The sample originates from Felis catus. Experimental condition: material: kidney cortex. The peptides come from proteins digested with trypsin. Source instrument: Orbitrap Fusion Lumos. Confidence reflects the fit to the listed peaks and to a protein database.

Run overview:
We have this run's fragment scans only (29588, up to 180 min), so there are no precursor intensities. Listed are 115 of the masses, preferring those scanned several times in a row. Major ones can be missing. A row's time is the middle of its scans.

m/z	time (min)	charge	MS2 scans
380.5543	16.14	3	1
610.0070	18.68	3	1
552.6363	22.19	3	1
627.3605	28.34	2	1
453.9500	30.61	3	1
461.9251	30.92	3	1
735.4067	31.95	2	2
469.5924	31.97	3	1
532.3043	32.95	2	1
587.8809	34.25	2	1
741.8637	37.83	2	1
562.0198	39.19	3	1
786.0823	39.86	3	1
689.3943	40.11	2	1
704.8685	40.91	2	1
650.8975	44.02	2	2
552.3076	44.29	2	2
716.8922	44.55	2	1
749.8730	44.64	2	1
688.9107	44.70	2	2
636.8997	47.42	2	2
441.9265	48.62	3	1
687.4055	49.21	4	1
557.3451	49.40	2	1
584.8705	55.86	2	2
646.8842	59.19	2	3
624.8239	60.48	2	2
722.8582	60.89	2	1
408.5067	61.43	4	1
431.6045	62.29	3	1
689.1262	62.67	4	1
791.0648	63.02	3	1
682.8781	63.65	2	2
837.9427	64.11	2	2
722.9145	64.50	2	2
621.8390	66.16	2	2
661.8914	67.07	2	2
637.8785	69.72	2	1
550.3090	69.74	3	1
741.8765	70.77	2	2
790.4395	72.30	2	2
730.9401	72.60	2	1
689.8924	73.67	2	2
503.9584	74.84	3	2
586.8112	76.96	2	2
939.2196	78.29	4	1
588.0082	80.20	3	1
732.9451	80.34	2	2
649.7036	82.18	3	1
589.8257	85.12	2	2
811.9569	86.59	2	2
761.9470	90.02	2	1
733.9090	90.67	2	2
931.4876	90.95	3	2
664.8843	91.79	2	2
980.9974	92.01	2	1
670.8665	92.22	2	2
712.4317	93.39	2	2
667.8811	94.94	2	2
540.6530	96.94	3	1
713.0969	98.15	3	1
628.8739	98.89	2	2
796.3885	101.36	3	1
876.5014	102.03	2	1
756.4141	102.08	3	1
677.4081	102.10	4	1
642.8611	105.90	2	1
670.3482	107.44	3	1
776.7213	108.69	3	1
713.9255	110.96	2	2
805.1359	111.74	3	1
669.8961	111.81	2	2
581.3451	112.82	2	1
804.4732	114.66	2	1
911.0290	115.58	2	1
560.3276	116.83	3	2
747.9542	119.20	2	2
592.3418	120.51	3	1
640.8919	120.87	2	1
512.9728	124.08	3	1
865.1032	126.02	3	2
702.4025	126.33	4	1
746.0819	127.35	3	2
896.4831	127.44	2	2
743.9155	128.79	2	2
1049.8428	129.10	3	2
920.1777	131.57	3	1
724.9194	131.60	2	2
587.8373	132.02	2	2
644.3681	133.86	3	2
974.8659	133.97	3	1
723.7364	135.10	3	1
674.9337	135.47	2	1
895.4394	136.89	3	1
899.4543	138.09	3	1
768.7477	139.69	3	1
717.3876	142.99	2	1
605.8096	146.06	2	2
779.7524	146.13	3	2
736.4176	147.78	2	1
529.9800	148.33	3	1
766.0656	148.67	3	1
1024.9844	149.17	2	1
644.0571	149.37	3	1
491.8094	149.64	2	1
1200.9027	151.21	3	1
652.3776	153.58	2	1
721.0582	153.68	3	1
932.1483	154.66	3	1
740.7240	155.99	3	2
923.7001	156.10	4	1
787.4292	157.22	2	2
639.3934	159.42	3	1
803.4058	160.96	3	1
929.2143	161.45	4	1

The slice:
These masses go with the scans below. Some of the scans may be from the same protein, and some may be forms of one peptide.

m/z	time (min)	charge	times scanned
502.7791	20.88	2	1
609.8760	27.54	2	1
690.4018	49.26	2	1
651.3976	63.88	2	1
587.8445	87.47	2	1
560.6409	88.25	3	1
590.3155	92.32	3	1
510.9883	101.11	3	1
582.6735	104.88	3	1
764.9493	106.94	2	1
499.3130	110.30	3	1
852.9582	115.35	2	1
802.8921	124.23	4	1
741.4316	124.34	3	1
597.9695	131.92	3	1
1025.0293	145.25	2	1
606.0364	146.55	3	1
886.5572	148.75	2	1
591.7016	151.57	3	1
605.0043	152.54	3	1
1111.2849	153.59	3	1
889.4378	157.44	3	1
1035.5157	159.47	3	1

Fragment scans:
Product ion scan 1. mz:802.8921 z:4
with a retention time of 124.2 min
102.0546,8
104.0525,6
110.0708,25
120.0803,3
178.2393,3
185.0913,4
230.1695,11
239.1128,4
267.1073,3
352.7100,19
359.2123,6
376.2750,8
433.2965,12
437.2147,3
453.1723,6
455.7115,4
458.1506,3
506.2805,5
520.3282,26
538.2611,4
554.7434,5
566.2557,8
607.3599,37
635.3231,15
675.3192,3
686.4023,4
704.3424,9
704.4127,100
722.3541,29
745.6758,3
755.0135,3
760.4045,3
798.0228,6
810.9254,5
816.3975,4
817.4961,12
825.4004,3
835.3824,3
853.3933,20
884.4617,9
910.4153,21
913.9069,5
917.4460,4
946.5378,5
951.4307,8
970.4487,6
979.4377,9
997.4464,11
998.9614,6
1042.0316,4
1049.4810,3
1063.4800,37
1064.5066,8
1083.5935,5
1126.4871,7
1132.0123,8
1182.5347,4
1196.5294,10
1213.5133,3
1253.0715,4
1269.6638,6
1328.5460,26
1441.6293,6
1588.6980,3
Top candidate: [+229.1629]-EFESMGSESDIFTHLGEHELPSSGK[+229.1629] (very high)
Source protein: Fibrinogen alpha chain (FGA, A0ABI7Z0H7)
Fragment matches: 376.2750 [y1]; 433.2965 [y2]; 520.3282 [y3]; 607.3599 [y4]; 704.4127 [y5]; 352.7100 [y5^2]; 817.4961 [y6]; 946.5378 [y7]; 1083.5935 [y8]; 1269.6638 [y10]; 760.4045 [y12^2]; 810.9254 [y13^2]; 884.4617 [y14^2]; 1042.0316 [y17^2]; 359.2123 [b1]; 506.2805 [b2]; 635.3231 [b3]; 722.3541 [b4]; 853.3933 [b5]; 910.4153 [b6]; 997.4464 [b7]; 1126.4871 [b8]; 1213.5133 [b9]; 1328.5460 [b10]; 1441.6293 [b11]; 1588.6980 [b12]; 913.9069 [b14^2]; 970.4487 [b15^2]; 998.9614 [b16^2]; 1063.4800 [b17^2]; 1132.0123 [b18^2]; 755.0135 [b18^3]; 1196.5294 [b19^2]; 798.0228 [b19^3]; 1253.0715 [b20^2]; 686.4023 [y5-H2O]; 704.3424 [b4-H2O]; 835.3824 [b5-H2O]; 979.4377 [b7-H2O]; 825.4004 [a5]; 185.0913 [internal PS]; 239.1128 [internal TH]; 267.1073 [internal EH]; 437.2147 [internal HLGE]; 453.1723 [internal GEHE]; 102.0546 [immonium E]; 104.0525 [immonium M]; 110.0708 [immonium H]; 120.0803 [immonium F]; 230.1695 [intact tag]

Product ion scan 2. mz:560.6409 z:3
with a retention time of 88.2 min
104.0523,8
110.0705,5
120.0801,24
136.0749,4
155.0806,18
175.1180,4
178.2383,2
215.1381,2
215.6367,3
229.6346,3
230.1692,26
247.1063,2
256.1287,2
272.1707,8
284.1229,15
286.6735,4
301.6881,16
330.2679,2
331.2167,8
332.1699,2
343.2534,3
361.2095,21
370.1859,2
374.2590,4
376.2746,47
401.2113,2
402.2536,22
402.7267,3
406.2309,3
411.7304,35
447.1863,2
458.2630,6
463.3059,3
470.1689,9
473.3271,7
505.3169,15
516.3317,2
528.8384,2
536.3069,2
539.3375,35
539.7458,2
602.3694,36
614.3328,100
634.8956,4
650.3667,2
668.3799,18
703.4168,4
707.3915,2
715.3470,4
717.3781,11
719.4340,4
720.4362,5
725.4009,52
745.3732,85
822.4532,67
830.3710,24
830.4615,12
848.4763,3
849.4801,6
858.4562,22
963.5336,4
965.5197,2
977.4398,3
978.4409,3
Top candidate: [+229.1629]-TAPDMIPGEYK[+229.1629] (very high)
Source protein: Fibrinogen alpha chain (FGA, A0ABI7Z0H7)
Fragment matches: 376.2746 [y1]; 539.3375 [y2]; 668.3799 [y3]; 725.4009 [y4]; 822.4532 [y5]; 411.7304 [y5^2]; 331.2167 [b1]; 402.2536 [b2]; 614.3328 [b4]; 745.3732 [b5]; 858.4562 [b6]; 650.3667 [y3-H2O]; 707.3915 [y4-H2O]; 402.7267 [y5-H2O^2]; 374.2590 [a2]; 717.3781 [a5]; 830.4615 [a6]; 155.0806 [internal PG]; 284.1229 [internal APD]; 447.1863 [internal PGEY]; 104.0523 [immonium M]; 136.0749 [immonium Y]; 230.1692 [intact tag]

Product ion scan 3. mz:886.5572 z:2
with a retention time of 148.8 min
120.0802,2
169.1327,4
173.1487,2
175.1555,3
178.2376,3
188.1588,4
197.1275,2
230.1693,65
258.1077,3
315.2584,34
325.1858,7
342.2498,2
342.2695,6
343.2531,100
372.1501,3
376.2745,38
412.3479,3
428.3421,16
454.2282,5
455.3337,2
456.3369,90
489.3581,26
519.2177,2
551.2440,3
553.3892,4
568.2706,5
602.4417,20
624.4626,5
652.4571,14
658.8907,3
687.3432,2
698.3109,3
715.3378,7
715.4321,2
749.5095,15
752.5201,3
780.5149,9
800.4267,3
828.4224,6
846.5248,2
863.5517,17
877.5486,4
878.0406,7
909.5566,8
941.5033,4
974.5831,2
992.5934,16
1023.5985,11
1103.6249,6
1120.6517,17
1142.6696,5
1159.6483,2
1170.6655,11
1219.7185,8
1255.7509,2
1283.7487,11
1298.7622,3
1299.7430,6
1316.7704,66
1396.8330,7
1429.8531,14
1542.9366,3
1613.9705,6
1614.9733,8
Top candidate: [+229.1629]-LLPVQENFLLK[+229.1629] (very high)
Source protein: Calbindin (CALB1, A0ABI7YN78)
Fragment matches: 376.2745 [y1]; 489.3581 [y2]; 602.4417 [y3]; 749.5095 [y4]; 863.5517 [y5]; 992.5934 [y6]; 1120.6517 [y7]; 1219.7185 [y8]; 1316.7704 [y9]; 658.8907 [y9^2]; 1429.8531 [y10]; 715.4321 [y10^2]; 343.2531 [b1]; 456.3369 [b2]; 553.3892 [b3]; 652.4571 [b4]; 780.5149 [b5]; 909.5566 [b6]; 1023.5985 [b7]; 1170.6655 [b8]; 1283.7487 [b9]; 1396.8330 [b10]; 846.5248 [y5-NH3]; 974.5831 [y6-H2O]; 1103.6249 [y7-NH3]; 1298.7622 [y9-H2O]; 1299.7430 [y9-NH3]; 315.2584 [a1]; 428.3421 [a2]; 624.4626 [a4]; 752.5201 [a5]; 1142.6696 [a8]; 1255.7509 [a9]; 877.5486 [prec-H2O^2]; 878.0406 [prec-NH3^2]; 169.1327 [internal PV-CO]; 197.1275 [internal PV]; 258.1077 [internal QE]; 325.1858 [internal PVQ]; 372.1501 [internal QEN]; 454.2282 [internal PVQE]; 519.2177 [internal QENF]; 568.2706 [internal PVQEN]; 715.3378 [internal PVQENF]; 120.0802 [immonium F]; 230.1693 [intact tag]

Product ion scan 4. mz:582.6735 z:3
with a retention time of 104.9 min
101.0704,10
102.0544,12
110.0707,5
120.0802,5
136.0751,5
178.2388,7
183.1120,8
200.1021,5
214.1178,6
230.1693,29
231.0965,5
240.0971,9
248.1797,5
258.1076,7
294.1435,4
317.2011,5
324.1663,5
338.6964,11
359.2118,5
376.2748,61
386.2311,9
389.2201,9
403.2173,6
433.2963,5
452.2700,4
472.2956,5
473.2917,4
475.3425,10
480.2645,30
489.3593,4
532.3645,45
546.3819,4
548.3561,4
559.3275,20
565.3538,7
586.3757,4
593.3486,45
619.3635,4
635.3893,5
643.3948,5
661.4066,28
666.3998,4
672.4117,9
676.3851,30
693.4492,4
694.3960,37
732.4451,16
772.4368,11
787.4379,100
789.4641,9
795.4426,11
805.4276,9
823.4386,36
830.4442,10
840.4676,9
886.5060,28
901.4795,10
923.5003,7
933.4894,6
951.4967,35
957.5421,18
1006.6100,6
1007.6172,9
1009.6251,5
Top candidate: [+229.1629]-LSEIDVAQEGVK[+229.1629] (very high)
Source protein: EF-hand domain family member D1 (A0ABI7YDQ4)
Fragment matches: 376.2748 [y1]; 475.3425 [y2]; 532.3645 [y3]; 661.4066 [y4]; 789.4641 [y5]; 559.3275 [b3]; 672.4117 [b4]; 787.4379 [b5]; 886.5060 [b6]; 957.5421 [b7]; 643.3948 [y4-H2O]; 772.4368 [y5-NH3]; 386.2311 [y5-H2O^2]; 101.0704 [immonium Q]; 102.0544 [immonium E]; 230.1693 [intact tag]

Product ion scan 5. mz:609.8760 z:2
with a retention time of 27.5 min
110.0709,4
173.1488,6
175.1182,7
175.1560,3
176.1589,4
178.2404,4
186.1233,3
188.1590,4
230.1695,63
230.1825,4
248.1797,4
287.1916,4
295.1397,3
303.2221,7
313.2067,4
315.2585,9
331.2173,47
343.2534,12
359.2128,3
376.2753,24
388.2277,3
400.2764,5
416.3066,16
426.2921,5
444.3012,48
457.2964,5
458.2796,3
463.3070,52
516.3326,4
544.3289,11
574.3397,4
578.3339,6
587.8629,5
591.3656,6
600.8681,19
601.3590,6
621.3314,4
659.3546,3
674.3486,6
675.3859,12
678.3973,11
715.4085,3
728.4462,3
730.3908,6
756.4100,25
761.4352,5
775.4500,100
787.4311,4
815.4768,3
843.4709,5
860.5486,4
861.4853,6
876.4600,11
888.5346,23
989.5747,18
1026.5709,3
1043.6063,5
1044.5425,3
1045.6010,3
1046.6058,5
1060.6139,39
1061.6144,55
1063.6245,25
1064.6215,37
Top candidate: [+229.1629]-TLPSQSK[+229.1629] (very high)
Source protein: Flavin-containing monooxygenase 5 (FMO5, A0ABI8ACI5)
Fragment matches: 376.2753 [y1]; 463.3070 [y2]; 591.3656 [y3]; 678.3973 [y4]; 775.4500 [y5]; 388.2277 [y5^2]; 888.5346 [y6]; 331.2173 [b1]; 444.3012 [b2]; 843.4709 [b6]; 574.3397 [y3-NH3]; 426.2921 [b2-H2O]; 303.2221 [a1]; 416.3066 [a2]; 815.4768 [a6]; 600.8681 [prec-H2O^2]; 601.3590 [prec-NH3^2]; 230.1695 [intact tag]

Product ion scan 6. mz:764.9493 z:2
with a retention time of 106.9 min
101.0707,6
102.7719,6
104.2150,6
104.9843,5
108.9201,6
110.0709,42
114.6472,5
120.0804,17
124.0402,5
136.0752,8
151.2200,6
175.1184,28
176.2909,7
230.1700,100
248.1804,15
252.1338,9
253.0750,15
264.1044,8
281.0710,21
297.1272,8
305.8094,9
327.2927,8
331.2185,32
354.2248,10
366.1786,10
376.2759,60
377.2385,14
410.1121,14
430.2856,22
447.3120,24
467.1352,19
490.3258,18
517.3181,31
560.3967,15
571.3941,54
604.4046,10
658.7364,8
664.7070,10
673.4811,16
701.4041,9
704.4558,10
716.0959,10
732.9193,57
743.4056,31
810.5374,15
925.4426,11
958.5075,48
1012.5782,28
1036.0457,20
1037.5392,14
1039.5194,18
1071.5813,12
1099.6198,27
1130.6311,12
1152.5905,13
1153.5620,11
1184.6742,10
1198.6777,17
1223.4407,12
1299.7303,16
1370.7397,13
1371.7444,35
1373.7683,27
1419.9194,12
Top candidate: [+229.1629]-TVSPSAADLLVAR (very high)
Source protein: UBX domain-containing protein (ASPSCR1, A0ABI7Y2P0)
Fragment matches: 175.1184 [y1]; 571.3941 [y5]; 1012.5782 [y10]; 1099.6198 [y11]; 1198.6777 [y12]; 331.2185 [b1]; 430.2856 [b2]; 517.3181 [b3]; 701.4041 [b5]; 958.5075 [b8]; 1071.5813 [b9]; 1184.6742 [b10]; 230.1700 [intact tag]

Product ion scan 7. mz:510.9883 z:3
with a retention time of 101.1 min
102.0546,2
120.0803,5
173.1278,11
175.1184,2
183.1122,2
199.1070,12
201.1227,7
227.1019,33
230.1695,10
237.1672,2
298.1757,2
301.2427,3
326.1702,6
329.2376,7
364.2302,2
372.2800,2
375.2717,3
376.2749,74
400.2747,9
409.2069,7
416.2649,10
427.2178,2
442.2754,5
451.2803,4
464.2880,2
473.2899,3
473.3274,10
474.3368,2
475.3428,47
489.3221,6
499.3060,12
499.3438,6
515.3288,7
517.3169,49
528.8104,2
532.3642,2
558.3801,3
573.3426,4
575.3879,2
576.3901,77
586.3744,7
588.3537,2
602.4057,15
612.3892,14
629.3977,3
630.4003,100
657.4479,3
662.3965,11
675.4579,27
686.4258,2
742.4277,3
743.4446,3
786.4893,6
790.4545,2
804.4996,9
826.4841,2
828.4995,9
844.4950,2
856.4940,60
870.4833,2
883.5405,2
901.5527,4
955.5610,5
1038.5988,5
Top candidate: [+229.1629]-VSTLPEVTVK[+229.1629] (very high)
Source protein: Cathepsin D (A0ABI7W5T3)
Fragment matches: 376.2749 [y1]; 475.3428 [y2]; 576.3901 [y3]; 675.4579 [y4]; 804.4996 [y5]; 901.5527 [y6]; 451.2803 [y6^2]; 329.2376 [b1]; 416.2649 [b2]; 517.3169 [b3]; 630.4003 [b4]; 856.4940 [b6]; 955.5610 [b7]; 558.3801 [y3-H2O]; 657.4479 [y4-H2O]; 786.4893 [y5-H2O]; 883.5405 [y6-H2O]; 442.2754 [y6-H2O^2]; 499.3060 [b3-H2O]; 612.3892 [b4-H2O]; 1038.5988 [b8-H2O]; 301.2427 [a1]; 489.3221 [a3]; 602.4057 [a4]; 828.4995 [a6]; 173.1278 [internal VT-CO]; 183.1122 [internal VT-H2O]; 199.1070 [internal PE-CO]; 201.1227 [internal VT]; 227.1019 [internal PE]; 326.1702 [internal PEV]; 427.2178 [internal PEVT]; 102.0546 [immonium E]; 230.1695 [intact tag]
Probable co-eluting peptide: [+229.1629]-LTELGTVDPK[+229.1629] (3+, m/z 510.98): 473.3274 [y2]; 573.3426 [b3]; 588.3537 [y3]; 686.4258 [b4]; 743.4446 [b5]; 844.4950 [b6]

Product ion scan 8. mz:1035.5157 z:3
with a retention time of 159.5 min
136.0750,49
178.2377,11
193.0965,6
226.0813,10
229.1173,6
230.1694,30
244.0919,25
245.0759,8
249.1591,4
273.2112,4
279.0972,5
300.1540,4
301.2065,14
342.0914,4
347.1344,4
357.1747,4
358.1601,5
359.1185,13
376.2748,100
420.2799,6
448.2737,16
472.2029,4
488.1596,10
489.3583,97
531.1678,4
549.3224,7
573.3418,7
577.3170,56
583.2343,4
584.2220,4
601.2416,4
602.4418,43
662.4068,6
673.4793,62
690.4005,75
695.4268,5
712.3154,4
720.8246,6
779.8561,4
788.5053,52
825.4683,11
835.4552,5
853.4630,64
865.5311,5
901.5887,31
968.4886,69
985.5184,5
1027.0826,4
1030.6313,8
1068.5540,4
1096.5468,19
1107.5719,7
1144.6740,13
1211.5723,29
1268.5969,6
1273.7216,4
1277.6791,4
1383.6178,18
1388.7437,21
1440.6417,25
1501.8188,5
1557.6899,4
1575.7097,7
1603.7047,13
Top candidate: [+229.1629]-AFELYDQDGN[+0.9840]GYIDENELDALLK[+229.1629] (very high)
Source protein: Calbindin (CALB1, A0ABI7YN78)
Fragment matches: 376.2748 [y1]; 489.3583 [y2]; 602.4418 [y3]; 673.4793 [y4]; 788.5053 [y5]; 901.5887 [y6]; 1030.6313 [y7]; 1144.6740 [y8]; 1273.7216 [y9]; 1388.7437 [y10]; 1501.8188 [y11]; 301.2065 [b1]; 448.2737 [b2]; 577.3170 [b3]; 690.4005 [b4]; 853.4630 [b5]; 968.4886 [b6]; 1096.5468 [b7]; 1211.5723 [b8]; 1268.5969 [b9]; 1383.6178 [b10]; 1440.6417 [b11]; 1603.7047 [b12]; 835.4552 [b5-H2O]; 273.2112 [a1]; 420.2799 [a2]; 549.3224 [a3]; 662.4068 [a4]; 825.4683 [a5]; 1068.5540 [a7]; 1575.7097 [a12]; 229.1173 [internal ID]; 244.0919 [internal DQ]; 245.0759 [internal DE]; 279.0972 [internal YD]; 300.1540 [internal LDA]; 357.1747 [internal NEL]; 358.1601 [internal IDE]; 359.1185 [internal DQD]; 472.2029 [internal IDEN]; 488.1596 [internal DENE]; 136.0750 [immonium Y]; 230.1694 [intact tag]

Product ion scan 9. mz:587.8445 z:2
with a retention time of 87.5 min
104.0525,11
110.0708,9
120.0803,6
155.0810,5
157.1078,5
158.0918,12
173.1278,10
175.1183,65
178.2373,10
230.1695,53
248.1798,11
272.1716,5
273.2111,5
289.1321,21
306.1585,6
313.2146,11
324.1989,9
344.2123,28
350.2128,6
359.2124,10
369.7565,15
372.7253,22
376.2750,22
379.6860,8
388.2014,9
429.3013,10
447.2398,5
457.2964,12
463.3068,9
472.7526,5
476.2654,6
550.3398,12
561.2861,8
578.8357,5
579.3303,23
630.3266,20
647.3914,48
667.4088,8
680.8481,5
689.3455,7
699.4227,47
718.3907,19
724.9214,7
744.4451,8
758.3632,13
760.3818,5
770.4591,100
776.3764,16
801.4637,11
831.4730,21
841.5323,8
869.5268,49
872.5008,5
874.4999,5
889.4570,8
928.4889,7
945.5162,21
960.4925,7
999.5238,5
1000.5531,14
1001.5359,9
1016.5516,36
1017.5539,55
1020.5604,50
Top candidate: [+229.1629]-NIELAVMR (very high)
Source protein: Proteasome subunit alpha type (PSMA7, A0ABI7WH12)
Fragment matches: 175.1183 [y1]; 306.1585 [y2]; 476.2654 [y4]; 718.3907 [y6]; 831.4730 [y7]; 344.2123 [b1]; 457.2964 [b2]; 699.4227 [b4]; 770.4591 [b5]; 869.5268 [b6]; 157.1078 [y1-H2O]; 158.0918 [y1-NH3]; 289.1321 [y2-NH3]; 388.2014 [y3-NH3]; 429.3013 [a2]; 841.5323 [a6]; 578.8357 [prec-H2O^2]; 579.3303 [prec-NH3^2]; 104.0525 [immonium M]; 230.1695 [intact tag]

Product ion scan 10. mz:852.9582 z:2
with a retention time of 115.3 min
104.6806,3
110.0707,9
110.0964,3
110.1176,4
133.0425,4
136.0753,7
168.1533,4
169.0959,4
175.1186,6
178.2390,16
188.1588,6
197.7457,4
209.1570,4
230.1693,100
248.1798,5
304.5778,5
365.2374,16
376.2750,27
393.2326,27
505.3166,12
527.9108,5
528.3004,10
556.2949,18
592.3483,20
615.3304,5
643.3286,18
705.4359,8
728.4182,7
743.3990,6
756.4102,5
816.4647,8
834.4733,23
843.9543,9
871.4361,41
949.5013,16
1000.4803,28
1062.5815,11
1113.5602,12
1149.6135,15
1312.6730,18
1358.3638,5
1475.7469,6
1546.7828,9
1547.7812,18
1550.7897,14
Top candidate: [+229.1629]-YYSLDELSEK[+229.1629] (very high)
Source protein: Serine/threonine-protein phosphatase CPPED1 (CPPED1, A0ABI7WIN5)
Fragment matches: 376.2750 [y1]; 505.3166 [y2]; 592.3483 [y3]; 705.4359 [y4]; 834.4733 [y5]; 949.5013 [y6]; 1062.5815 [y7]; 1149.6135 [y8]; 1312.6730 [y9]; 393.2326 [b1]; 556.2949 [b2]; 643.3286 [b3]; 756.4102 [b4]; 871.4361 [b5]; 1000.4803 [b6]; 1113.5602 [b7]; 816.4647 [y5-H2O]; 365.2374 [a1]; 528.3004 [a2]; 615.3304 [a3]; 728.4182 [a4]; 843.9543 [prec-H2O^2]; 136.0753 [immonium Y]; 230.1693 [intact tag]

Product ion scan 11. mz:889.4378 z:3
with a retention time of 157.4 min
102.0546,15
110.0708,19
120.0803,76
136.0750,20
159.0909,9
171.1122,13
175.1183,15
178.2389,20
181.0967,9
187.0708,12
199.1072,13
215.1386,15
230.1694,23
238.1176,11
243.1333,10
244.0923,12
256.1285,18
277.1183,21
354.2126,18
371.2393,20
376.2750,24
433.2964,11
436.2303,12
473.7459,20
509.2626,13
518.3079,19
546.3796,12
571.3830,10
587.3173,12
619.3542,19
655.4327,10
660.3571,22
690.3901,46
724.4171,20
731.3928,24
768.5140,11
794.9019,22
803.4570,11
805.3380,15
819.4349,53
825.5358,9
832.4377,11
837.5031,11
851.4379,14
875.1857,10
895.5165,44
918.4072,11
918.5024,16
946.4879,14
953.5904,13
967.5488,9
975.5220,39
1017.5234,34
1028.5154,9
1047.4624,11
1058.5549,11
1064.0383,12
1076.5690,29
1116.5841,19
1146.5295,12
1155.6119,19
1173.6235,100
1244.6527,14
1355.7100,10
Top candidate: LEGDDQFLEVFEAPTGVEATFPVR (very high)
Source protein: Ig-like domain-containing protein (A1BG, A0ABI8APP3)
Fragment matches: 175.1183 [y1]; 371.2393 [y3]; 518.3079 [y4]; 619.3542 [y5]; 690.3901 [y6]; 819.4349 [y7]; 918.5024 [y8]; 975.5220 [y9]; 1076.5690 [y10]; 1173.6235 [y11]; 587.3173 [y11^2]; 1244.6527 [y12]; 243.1333 [b2]; 805.3380 [b7]; 1047.4624 [b9]; 1146.5295 [b10]; 354.2126 [y3-NH3]; 1058.5549 [y10-H2O]; 1155.6119 [y11-H2O]; 215.1386 [a2]; 171.1122 [internal PT-CO]; 181.0967 [internal PT-H2O]; 187.0708 [internal EG]; 199.1072 [internal PT]; 238.1176 [internal PTG-H2O]; 244.0923 [internal DQ]; 256.1285 [internal PTG]; 277.1183 [internal FE]; 102.0546 [immonium E]; 120.0803 [immonium F]

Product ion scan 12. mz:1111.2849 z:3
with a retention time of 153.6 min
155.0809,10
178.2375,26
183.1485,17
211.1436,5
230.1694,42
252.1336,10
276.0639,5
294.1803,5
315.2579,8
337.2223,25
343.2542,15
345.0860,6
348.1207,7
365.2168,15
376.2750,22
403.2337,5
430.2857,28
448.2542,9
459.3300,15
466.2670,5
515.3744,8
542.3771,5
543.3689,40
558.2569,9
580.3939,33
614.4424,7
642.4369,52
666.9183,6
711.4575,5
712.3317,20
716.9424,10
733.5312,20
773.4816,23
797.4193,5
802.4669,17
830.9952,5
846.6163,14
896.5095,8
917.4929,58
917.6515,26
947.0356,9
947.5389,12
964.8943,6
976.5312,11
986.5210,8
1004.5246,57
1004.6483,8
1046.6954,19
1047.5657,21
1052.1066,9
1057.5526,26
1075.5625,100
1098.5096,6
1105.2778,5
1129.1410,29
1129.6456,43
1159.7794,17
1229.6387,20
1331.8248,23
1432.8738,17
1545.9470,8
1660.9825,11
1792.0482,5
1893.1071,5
Top candidate: [+229.1629]-LSLVC[+57.0215]DSAPGPITMDLTGDLEALK[+229.1629]K[+229.1629] (very high)
Source protein: Rho GDP dissociation inhibitor beta (ARHGDIB, A0ABI7ZW65)
Fragment matches: 376.2750 [y1]; 733.5312 [y2]; 846.6163 [y3]; 917.6515 [y4]; 459.3300 [y4^2]; 1046.6954 [y5]; 1159.7794 [y6]; 580.3939 [y6^2]; 1331.8248 [y8]; 1432.8738 [y9]; 716.9424 [y9^2]; 1545.9470 [y10]; 773.4816 [y10^2]; 1660.9825 [y11]; 830.9952 [y11^2]; 896.5095 [y12^2]; 947.0356 [y13^2]; 1052.1066 [y15^2]; 1129.1410 [y17^2]; 343.2542 [b1]; 430.2857 [b2]; 543.3689 [b3]; 642.4369 [b4]; 802.4669 [b5]; 917.4929 [b6]; 1004.5246 [b7]; 1075.5625 [b8]; 1229.6387 [b10]; 986.5210 [b7-H2O]; 1057.5526 [b8-H2O]; 315.2579 [a1]; 515.3744 [a3]; 614.4424 [a4]; 976.5312 [a7]; 1047.5657 [a8]; 1105.2778 [prec-H2O^3]; 155.0809 [internal PG]; 183.1485 [internal PI-CO]; 211.1436 [internal PI]; 252.1336 [internal PGP]; 276.0639 [internal C[+57.0215]D]; 348.1207 [internal TMD]; 365.2168 [internal PGPI]; 466.2670 [internal PGPIT]; 558.2569 [internal PITMD]; 230.1694 [intact tag]; 947.5389 [y13^2 isotope]; 1129.6456 [y17^2 isotope]

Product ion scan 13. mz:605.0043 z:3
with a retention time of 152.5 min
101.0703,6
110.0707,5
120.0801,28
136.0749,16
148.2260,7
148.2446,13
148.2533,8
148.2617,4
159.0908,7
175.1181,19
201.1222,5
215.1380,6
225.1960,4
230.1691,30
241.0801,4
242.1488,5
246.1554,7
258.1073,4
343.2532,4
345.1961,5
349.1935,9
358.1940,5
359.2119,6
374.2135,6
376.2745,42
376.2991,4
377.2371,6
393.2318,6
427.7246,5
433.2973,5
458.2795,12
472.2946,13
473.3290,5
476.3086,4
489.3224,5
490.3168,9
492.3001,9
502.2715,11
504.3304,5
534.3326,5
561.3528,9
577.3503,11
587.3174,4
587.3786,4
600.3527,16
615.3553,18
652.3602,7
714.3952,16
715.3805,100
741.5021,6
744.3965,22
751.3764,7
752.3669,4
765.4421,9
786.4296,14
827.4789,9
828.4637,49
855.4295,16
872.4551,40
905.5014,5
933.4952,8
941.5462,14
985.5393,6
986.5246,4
Top candidate: [+229.1629]-ELQN[+0.9840]LIQELQQAR (very high)
Source protein: Calbindin (CALB1, A0ABI7YN78)
Fragment matches: 175.1181 [y1]; 246.1554 [y2]; 374.2135 [y3]; 502.2715 [y4]; 615.3553 [y5]; 744.3965 [y6]; 872.4551 [y7]; 985.5393 [y8]; 359.2119 [b1]; 472.2946 [b2]; 600.3527 [b3]; 715.3805 [b4]; 828.4637 [b5]; 941.5462 [b6]; 855.4295 [y7-NH3]; 427.7246 [y7-H2O^2]; 242.1488 [internal LQ]; 258.1073 [internal QE]; 101.0703 [immonium Q]; 230.1691 [intact tag]

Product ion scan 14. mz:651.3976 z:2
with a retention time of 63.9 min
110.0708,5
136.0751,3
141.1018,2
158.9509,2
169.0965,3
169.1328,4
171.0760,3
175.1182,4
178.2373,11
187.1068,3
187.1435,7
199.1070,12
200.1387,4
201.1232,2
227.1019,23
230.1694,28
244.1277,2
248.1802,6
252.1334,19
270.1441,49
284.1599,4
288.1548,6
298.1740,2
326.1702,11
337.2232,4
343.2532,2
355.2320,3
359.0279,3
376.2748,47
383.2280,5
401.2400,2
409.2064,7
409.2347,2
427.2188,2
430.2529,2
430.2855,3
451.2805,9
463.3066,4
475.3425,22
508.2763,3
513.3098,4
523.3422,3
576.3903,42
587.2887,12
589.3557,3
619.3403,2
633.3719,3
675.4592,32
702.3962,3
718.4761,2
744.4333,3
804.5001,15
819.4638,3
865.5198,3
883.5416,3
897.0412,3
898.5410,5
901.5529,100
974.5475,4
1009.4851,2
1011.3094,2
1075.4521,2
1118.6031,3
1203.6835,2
Compared with scan 7, the neutral mass is about 229.16 Da lighter. Recurring here: scan 7's y1, y2, y3, y4, y5, y6 and y6^2. Moved by the same mass: scan 7's b2 to 187.1068, b3 to 288.1548, b4 to 401.2400.
Top candidate: VSTLPEVTVK[+229.1629] (very high)
Source protein: Cathepsin D (A0ABI7W5T3)
Fragment matches: 376.2748 [y1]; 475.3425 [y2]; 576.3903 [y3]; 675.4592 [y4]; 804.5001 [y5]; 901.5529 [y6]; 451.2805 [y6^2]; 187.1068 [b2]; 288.1548 [b3]; 401.2400 [b4]; 883.5416 [y6-H2O]; 169.0965 [b2-H2O]; 270.1441 [b3-H2O]; 383.2280 [b4-H2O]; 199.1070 [internal PE-CO]; 201.1232 [internal VT]; 227.1019 [internal PE]; 326.1702 [internal PEV]; 427.2188 [internal PEVT]; 230.1694 [intact tag]

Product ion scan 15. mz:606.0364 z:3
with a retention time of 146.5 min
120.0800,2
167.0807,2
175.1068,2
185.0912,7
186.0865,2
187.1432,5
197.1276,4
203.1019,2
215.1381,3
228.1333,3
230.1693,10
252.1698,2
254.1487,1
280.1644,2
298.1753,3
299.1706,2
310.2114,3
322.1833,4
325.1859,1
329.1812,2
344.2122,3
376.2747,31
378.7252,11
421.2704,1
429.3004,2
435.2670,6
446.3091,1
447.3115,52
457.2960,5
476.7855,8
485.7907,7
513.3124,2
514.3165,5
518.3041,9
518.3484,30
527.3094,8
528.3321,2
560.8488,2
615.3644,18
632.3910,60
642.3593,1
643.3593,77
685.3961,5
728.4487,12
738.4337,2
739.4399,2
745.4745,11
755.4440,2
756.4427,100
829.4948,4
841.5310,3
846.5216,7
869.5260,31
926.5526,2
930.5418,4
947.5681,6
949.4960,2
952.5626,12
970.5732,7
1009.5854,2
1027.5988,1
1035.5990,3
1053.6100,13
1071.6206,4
Top candidate: [+229.1629]-NLGELITTLNAAK[+229.1629] (very high)
Source protein: Triosephosphate isomerase (USP5, A0ABI7XRR2)
Fragment matches: 376.2747 [y1]; 447.3115 [y2]; 518.3484 [y3]; 632.3910 [y4]; 745.4745 [y5]; 846.5216 [y6]; 947.5681 [y7]; 344.2122 [b1]; 457.2960 [b2]; 514.3165 [b3]; 643.3593 [b4]; 756.4427 [b5]; 869.5260 [b6]; 970.5732 [b7]; 1071.6206 [b8]; 615.3644 [y4-NH3]; 728.4487 [y5-NH3]; 829.4948 [y6-NH3]; 930.5418 [y7-NH3]; 738.4337 [b5-H2O]; 952.5626 [b7-H2O]; 1053.6100 [b8-H2O]; 429.3004 [a2]; 841.5310 [a6]; 175.1068 [internal TT-CO]; 185.0912 [internal TT-H2O]; 186.0865 [internal NA]; 187.1432 [internal IT-CO]; 197.1276 [internal IT-H2O]; 203.1019 [internal TT]; 215.1381 [internal IT]; 228.1333 [internal LN]; 299.1706 [internal LNA]; 329.1812 [internal TLN]; 230.1693 [intact tag]

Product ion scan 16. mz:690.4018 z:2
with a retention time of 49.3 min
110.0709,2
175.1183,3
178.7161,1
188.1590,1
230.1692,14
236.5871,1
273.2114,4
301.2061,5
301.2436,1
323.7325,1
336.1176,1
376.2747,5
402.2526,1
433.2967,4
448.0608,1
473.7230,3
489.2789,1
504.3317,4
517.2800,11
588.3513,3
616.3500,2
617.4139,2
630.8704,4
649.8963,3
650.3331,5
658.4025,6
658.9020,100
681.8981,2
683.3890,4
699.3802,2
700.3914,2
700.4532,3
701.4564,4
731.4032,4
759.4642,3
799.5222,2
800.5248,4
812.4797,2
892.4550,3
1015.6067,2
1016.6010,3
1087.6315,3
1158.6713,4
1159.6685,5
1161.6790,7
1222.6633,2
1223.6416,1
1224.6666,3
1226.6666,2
Top candidate: [+229.1629]-ATDVM[+15.9949]IAGK[+229.1629] (very high)
Source protein: S-adenosyl-L-homocysteine hydrolase NAD binding domain-containing protein (AHCY, A0ABI7Z0G6)
Fragment matches: 376.2747 [y1]; 433.2967 [y2]; 504.3317 [y3]; 617.4139 [y4]; 301.2061 [b1]; 402.2526 [b2]; 517.2800 [b3]; 616.3500 [b4]; 700.4532 [y5-CH4SO]; 799.5222 [y6-CH4SO]; 699.3802 [b5-CH4SO]; 273.2114 [a1]; 489.2789 [a3]; 588.3513 [a4]; 658.4025 [prec-CH4SO^2]; 230.1692 [intact tag]

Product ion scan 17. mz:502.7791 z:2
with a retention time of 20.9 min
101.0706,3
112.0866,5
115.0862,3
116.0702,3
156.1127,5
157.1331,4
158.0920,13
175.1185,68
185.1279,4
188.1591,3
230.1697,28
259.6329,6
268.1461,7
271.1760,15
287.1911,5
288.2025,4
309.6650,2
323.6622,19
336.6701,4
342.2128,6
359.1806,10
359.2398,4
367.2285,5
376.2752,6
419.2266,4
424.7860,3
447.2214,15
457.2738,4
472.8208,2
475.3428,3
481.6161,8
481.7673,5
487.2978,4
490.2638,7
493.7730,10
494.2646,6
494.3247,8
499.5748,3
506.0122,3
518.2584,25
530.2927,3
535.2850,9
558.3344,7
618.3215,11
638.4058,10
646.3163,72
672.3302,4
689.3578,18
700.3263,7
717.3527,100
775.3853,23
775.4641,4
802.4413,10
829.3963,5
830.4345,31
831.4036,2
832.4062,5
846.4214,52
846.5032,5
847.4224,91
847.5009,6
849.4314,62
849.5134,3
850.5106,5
Top candidate: [+229.1629]-GC[+57.0215]AQALR (very high)
Source protein: S-adenosyl-L-homocysteine hydrolase NAD binding domain-containing protein (AHCY, A0ABI7Z0G6)
Fragment matches: 175.1185 [y1]; 288.2025 [y2]; 359.2398 [y3]; 487.2978 [y4]; 558.3344 [y5]; 287.1911 [b1]; 447.2214 [b2]; 518.2584 [b3]; 646.3163 [b4]; 717.3527 [b5]; 830.4345 [b6]; 158.0920 [y1-NH3]; 271.1760 [y2-NH3]; 342.2128 [y3-NH3]; 700.3263 [b5-NH3]; 419.2266 [a2]; 490.2638 [a3]; 618.3215 [a4]; 689.3578 [a5]; 802.4413 [a6]; 493.7730 [prec-H2O^2]; 494.2646 [prec-NH3^2]; 157.1331 [internal AL-CO]; 185.1279 [internal AL]; 101.0706 [immonium Q]; 112.0866 [immonium R-NH3]; 230.1697 [intact tag]

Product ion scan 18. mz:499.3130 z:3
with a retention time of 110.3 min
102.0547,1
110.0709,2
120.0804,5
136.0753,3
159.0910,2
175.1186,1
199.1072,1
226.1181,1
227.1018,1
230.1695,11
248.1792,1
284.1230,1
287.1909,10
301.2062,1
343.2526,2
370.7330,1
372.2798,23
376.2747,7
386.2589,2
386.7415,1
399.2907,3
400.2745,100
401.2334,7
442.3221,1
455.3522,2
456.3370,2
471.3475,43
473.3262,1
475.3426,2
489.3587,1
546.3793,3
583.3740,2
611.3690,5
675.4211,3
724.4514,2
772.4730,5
Top candidate: [+229.1629]-GNPLLPEGLK[+229.1629] (very high)
Source protein: Indoleamine 2,3-dioxygenase 1 (IDO1, A0ABI7ZWV3)
Fragment matches: 376.2747 [y1]; 489.3587 [y2]; 546.3793 [y3]; 675.4211 [y4]; 772.4730 [y5]; 386.7415 [y5^2]; 287.1909 [b1]; 401.2334 [b2]; 611.3690 [b4]; 724.4514 [b5]; 471.3475 [y2-H2O]; 583.3740 [a4]; 102.0547 [immonium E]; 230.1695 [intact tag]

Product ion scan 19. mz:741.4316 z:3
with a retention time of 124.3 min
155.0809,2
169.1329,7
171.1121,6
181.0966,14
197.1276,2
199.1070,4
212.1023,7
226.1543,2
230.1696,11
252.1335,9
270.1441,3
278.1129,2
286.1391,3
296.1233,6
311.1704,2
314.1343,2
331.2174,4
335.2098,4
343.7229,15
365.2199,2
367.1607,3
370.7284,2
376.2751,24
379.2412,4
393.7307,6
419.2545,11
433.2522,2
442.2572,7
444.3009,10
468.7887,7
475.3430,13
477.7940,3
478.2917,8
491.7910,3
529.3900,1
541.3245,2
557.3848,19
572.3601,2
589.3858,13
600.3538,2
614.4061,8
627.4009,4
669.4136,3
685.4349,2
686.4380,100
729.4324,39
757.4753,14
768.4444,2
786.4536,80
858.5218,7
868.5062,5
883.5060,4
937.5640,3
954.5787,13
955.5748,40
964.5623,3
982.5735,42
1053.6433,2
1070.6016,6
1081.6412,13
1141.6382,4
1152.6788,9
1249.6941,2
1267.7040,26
Top candidate: [+229.1629]-TLLGDGPVVADPTAPNVK[+229.1629] (very high)
Source protein: Rho GDP dissociation inhibitor beta (ARHGDIB, A0ABI7ZW65)
Fragment matches: 376.2751 [y1]; 475.3430 [y2]; 589.3858 [y3]; 686.4380 [y4]; 343.7229 [y4^2]; 757.4753 [y5]; 379.2412 [y5^2]; 858.5218 [y6]; 955.5748 [y7]; 478.2917 [y7^2]; 1070.6016 [y8]; 1141.6382 [y9]; 331.2174 [b1]; 444.3009 [b2]; 557.3848 [b3]; 614.4061 [b4]; 729.4324 [b5]; 786.4536 [b6]; 883.5060 [b7]; 982.5735 [b8]; 1081.6412 [b9]; 1152.6788 [b10]; 1267.7040 [b11]; 572.3601 [y3-NH3]; 669.4136 [y4-NH3]; 335.2098 [y4-NH3^2]; 370.7284 [y5-NH3^2]; 937.5640 [y7-H2O]; 768.4444 [b6-H2O]; 964.5623 [b8-H2O]; 1249.6941 [b11-H2O]; 529.3900 [a3]; 954.5787 [a8]; 1053.6433 [a9]; 155.0809 [internal GP]; 169.1329 [internal PV-CO]; 171.1121 [internal LG]; 181.0966 [internal PT-H2O]; 197.1276 [internal PV]; 199.1070 [internal PT]; 212.1023 [internal PN]; 252.1335 [internal PTA-H2O]; 270.1441 [internal PTA]; 286.1391 [internal LGD]; 296.1233 [internal DPT-H2O]; 311.1704 [internal PNV]; 314.1343 [internal DPT]; 230.1696 [intact tag]

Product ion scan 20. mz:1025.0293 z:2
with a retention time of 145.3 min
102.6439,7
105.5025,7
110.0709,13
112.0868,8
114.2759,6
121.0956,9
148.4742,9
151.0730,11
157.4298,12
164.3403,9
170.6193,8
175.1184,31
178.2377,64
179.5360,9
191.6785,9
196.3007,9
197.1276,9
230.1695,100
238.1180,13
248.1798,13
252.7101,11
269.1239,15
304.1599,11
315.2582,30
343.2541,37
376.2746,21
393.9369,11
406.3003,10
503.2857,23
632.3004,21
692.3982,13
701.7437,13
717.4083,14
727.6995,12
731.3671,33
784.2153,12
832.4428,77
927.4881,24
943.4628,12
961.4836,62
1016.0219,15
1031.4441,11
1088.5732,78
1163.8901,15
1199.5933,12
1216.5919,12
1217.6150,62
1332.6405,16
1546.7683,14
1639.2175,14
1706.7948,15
Top candidate: [+229.1629]-LC[+57.0215]TLDEPASLATMIER (very high)
Source protein: NIF3-like protein 1 (NIF3L1, A0ABI7ZZB8)
Fragment matches: 175.1184 [y1]; 304.1599 [y2]; 1088.5732 [y10]; 1217.6150 [y11]; 1332.6405 [y12]; 1546.7683 [y14]; 1706.7948 [y15]; 343.2541 [b1]; 503.2857 [b2]; 717.4083 [b4]; 832.4428 [b5]; 961.4836 [b6]; 1216.5919 [b9]; 632.3004 [y5-NH3]; 1199.5933 [y11-H2O]; 943.4628 [b6-H2O]; 315.2582 [a1]; 1016.0219 [prec-H2O^2]; 112.0868 [immonium R-NH3]; 230.1695 [intact tag]

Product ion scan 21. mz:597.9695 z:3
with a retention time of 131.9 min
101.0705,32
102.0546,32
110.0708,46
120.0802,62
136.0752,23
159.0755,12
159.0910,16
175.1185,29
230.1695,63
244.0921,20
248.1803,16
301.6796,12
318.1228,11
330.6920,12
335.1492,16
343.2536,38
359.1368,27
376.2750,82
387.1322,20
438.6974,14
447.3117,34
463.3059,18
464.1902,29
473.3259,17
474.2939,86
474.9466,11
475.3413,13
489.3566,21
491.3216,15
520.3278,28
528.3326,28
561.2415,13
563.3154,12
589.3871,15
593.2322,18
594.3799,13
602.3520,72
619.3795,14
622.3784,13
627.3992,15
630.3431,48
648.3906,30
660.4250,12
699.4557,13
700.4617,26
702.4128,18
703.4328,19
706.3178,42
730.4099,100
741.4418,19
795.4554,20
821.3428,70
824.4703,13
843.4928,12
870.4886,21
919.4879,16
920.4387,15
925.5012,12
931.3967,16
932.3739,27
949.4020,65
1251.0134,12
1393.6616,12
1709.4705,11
Top candidate: [+229.1629]-LMQQLQDLEEC[+57.0215]R (very high)
Source protein: Beta-catenin-interacting ICAT domain-containing protein (LZIC, A0ABI8A655)
Fragment matches: 175.1185 [y1]; 335.1492 [y2]; 464.1902 [y3]; 593.2322 [y4]; 706.3178 [y5]; 821.3428 [y6]; 949.4020 [y7]; 343.2536 [b1]; 474.2939 [b2]; 602.3520 [b3]; 730.4099 [b4]; 843.4928 [b5]; 318.1228 [y2-NH3]; 931.3967 [y7-H2O]; 932.3739 [y7-NH3]; 702.4128 [a4]; 101.0705 [immonium Q]; 102.0546 [immonium E]; 230.1695 [intact tag]

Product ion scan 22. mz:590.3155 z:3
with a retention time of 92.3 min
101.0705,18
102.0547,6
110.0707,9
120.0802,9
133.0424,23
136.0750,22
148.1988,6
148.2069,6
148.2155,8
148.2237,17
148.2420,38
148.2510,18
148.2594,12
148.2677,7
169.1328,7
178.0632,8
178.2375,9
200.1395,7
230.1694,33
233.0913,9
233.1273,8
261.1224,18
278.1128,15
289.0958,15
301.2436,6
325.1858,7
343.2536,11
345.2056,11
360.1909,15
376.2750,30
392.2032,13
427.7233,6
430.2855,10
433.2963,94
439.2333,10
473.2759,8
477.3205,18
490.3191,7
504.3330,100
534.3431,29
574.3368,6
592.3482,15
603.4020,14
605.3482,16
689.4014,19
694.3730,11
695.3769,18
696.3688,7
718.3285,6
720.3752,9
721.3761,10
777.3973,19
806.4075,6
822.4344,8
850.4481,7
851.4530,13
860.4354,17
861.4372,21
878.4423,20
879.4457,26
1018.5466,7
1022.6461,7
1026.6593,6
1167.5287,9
Top candidate: [+229.1629]-IFDDGTC[+57.0215]QVAGK[+229.1629] (very high)
Source protein: Choline transporter-like protein (SLC44A2, A0ABI8AKK3)
Fragment matches: 376.2750 [y1]; 433.2963 [y2]; 504.3330 [y3]; 603.4020 [y4]; 343.2536 [b1]; 490.3191 [b2]; 605.3482 [b3]; 720.3752 [b4]; 777.3973 [b5]; 878.4423 [b6]; 860.4354 [b6-H2O]; 850.4481 [a6]; 101.0705 [immonium Q]; 120.0802 [immonium F]; 133.0424 [immonium C(cam)]; 230.1694 [intact tag]

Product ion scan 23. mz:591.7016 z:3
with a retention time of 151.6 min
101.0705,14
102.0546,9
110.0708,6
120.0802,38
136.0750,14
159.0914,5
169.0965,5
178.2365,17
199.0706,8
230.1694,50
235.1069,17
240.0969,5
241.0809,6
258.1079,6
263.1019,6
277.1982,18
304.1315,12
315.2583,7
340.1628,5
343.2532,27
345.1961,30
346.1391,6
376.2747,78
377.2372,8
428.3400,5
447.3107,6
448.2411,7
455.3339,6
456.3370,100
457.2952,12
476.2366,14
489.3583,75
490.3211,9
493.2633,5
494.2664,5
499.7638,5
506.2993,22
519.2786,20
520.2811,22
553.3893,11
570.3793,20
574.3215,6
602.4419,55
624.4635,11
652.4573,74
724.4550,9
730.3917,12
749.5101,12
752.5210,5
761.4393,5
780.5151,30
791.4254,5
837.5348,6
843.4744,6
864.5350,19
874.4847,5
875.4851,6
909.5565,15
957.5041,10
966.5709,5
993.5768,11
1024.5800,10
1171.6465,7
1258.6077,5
Against scan 3, the neutral mass is about 0.98 Da heavier. Recurring here: scan 3's b3, b4, b5, b6, y1, y2, y3 and y4. Shifted by that mass: that scan's b7 to 1024.5800, b8 to 1171.6465, y5 to 864.5350, y6 to 993.5768.
Top candidate: [+229.1629]-LLPVQEN[+0.9840]FLLK[+229.1629] (very high)
Source protein: Calbindin (CALB1, A0ABI7YN78)
Fragment matches: 376.2747 [y1]; 489.3583 [y2]; 602.4419 [y3]; 749.5101 [y4]; 864.5350 [y5]; 993.5768 [y6]; 343.2532 [b1]; 456.3370 [b2]; 553.3893 [b3]; 652.4573 [b4]; 780.5151 [b5]; 909.5565 [b6]; 1024.5800 [b7]; 1171.6465 [b8]; 315.2583 [a1]; 428.3400 [a2]; 624.4635 [a4]; 752.5210 [a5]; 235.1069 [internal N[+0.9840]F-CO]; 240.0969 [internal QE-H2O]; 258.1079 [internal QE]; 263.1019 [internal N[+0.9840]F]; 101.0705 [immonium Q]; 102.0546 [immonium E]; 120.0802 [immonium F]; 230.1694 [intact tag]

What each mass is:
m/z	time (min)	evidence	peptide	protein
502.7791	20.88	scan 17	[+229.1629]-GC[+57.0215]AQALR	AHCY
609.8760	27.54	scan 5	[+229.1629]-TLPSQSK[+229.1629]	FMO5
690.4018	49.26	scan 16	[+229.1629]-ATDVM[+15.9949]IAGK[+229.1629]	AHCY
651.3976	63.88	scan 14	VSTLPEVTVK[+229.1629]	Cathepsin D (A0ABI7W5T3)
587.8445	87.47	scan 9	[+229.1629]-NIELAVMR	PSMA7
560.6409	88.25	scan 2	[+229.1629]-TAPDMIPGEYK[+229.1629]	FGA
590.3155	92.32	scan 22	[+229.1629]-IFDDGTC[+57.0215]QVAGK[+229.1629]	SLC44A2
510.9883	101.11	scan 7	[+229.1629]-VSTLPEVTVK[+229.1629]	Cathepsin D (A0ABI7W5T3)
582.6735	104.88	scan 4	[+229.1629]-LSEIDVAQEGVK[+229.1629]	EF-hand domain family member D1 (A0ABI7YDQ4)
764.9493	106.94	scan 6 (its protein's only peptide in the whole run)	[+229.1629]-TVSPSAADLLVAR	ASPSCR1 (rests on one peptide)
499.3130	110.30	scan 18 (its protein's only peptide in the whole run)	[+229.1629]-GNPLLPEGLK[+229.1629]	IDO1 (rests on one peptide)
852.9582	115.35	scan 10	[+229.1629]-YYSLDELSEK[+229.1629]	CPPED1
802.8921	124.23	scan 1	[+229.1629]-EFESMGSESDIFTHLGEHELPSSGK[+229.1629]	FGA
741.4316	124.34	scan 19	[+229.1629]-TLLGDGPVVADPTAPNVK[+229.1629]	ARHGDIB
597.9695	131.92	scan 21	[+229.1629]-LMQQLQDLEEC[+57.0215]R	LZIC
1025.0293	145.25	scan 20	[+229.1629]-LC[+57.0215]TLDEPASLATMIER	NIF3L1
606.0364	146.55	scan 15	[+229.1629]-NLGELITTLNAAK[+229.1629]	USP5
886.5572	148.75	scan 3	[+229.1629]-LLPVQENFLLK[+229.1629]	CALB1
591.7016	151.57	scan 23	[+229.1629]-LLPVQEN[+0.9840]FLLK[+229.1629]	CALB1
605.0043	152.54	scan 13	[+229.1629]-ELQN[+0.9840]LIQELQQAR	CALB1
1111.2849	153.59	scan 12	[+229.1629]-LSLVC[+57.0215]DSAPGPITMDLTGDLEALK[+229.1629]K[+229.1629]	ARHGDIB
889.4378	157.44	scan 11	LEGDDQFLEVFEAPTGVEATFPVR	A1BG
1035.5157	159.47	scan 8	[+229.1629]-AFELYDQDGN[+0.9840]GYIDENELDALLK[+229.1629]	CALB1

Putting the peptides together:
- Scans 1 and 2: 2 peptides of Fibrinogen alpha chain (FGA, A0ABI7Z0H7). These scans cover residues 228-238 and 578-602 of its 901 residues.
- Scans 3, 8, 13 and 23: 3 peptides of Calbindin (CALB1, A0ABI7YN78). These scans cover residues 35-47, 170-180 and 194-216 of its 261 residues.
- Scans 12 and 19: 2 peptides of Rho GDP dissociation inhibitor beta (ARHGDIB, A0ABI7ZW65). These scans cover residues 89-106 and 110-134 of its 239 residues.
- Scans 16 and 17: 2 peptides of S-adenosyl-L-homocysteine hydrolase NAD binding domain-containing protein (AHCY, A0ABI7Z0G6). These scans cover residues 214-222 and 235-241 of its 440 residues.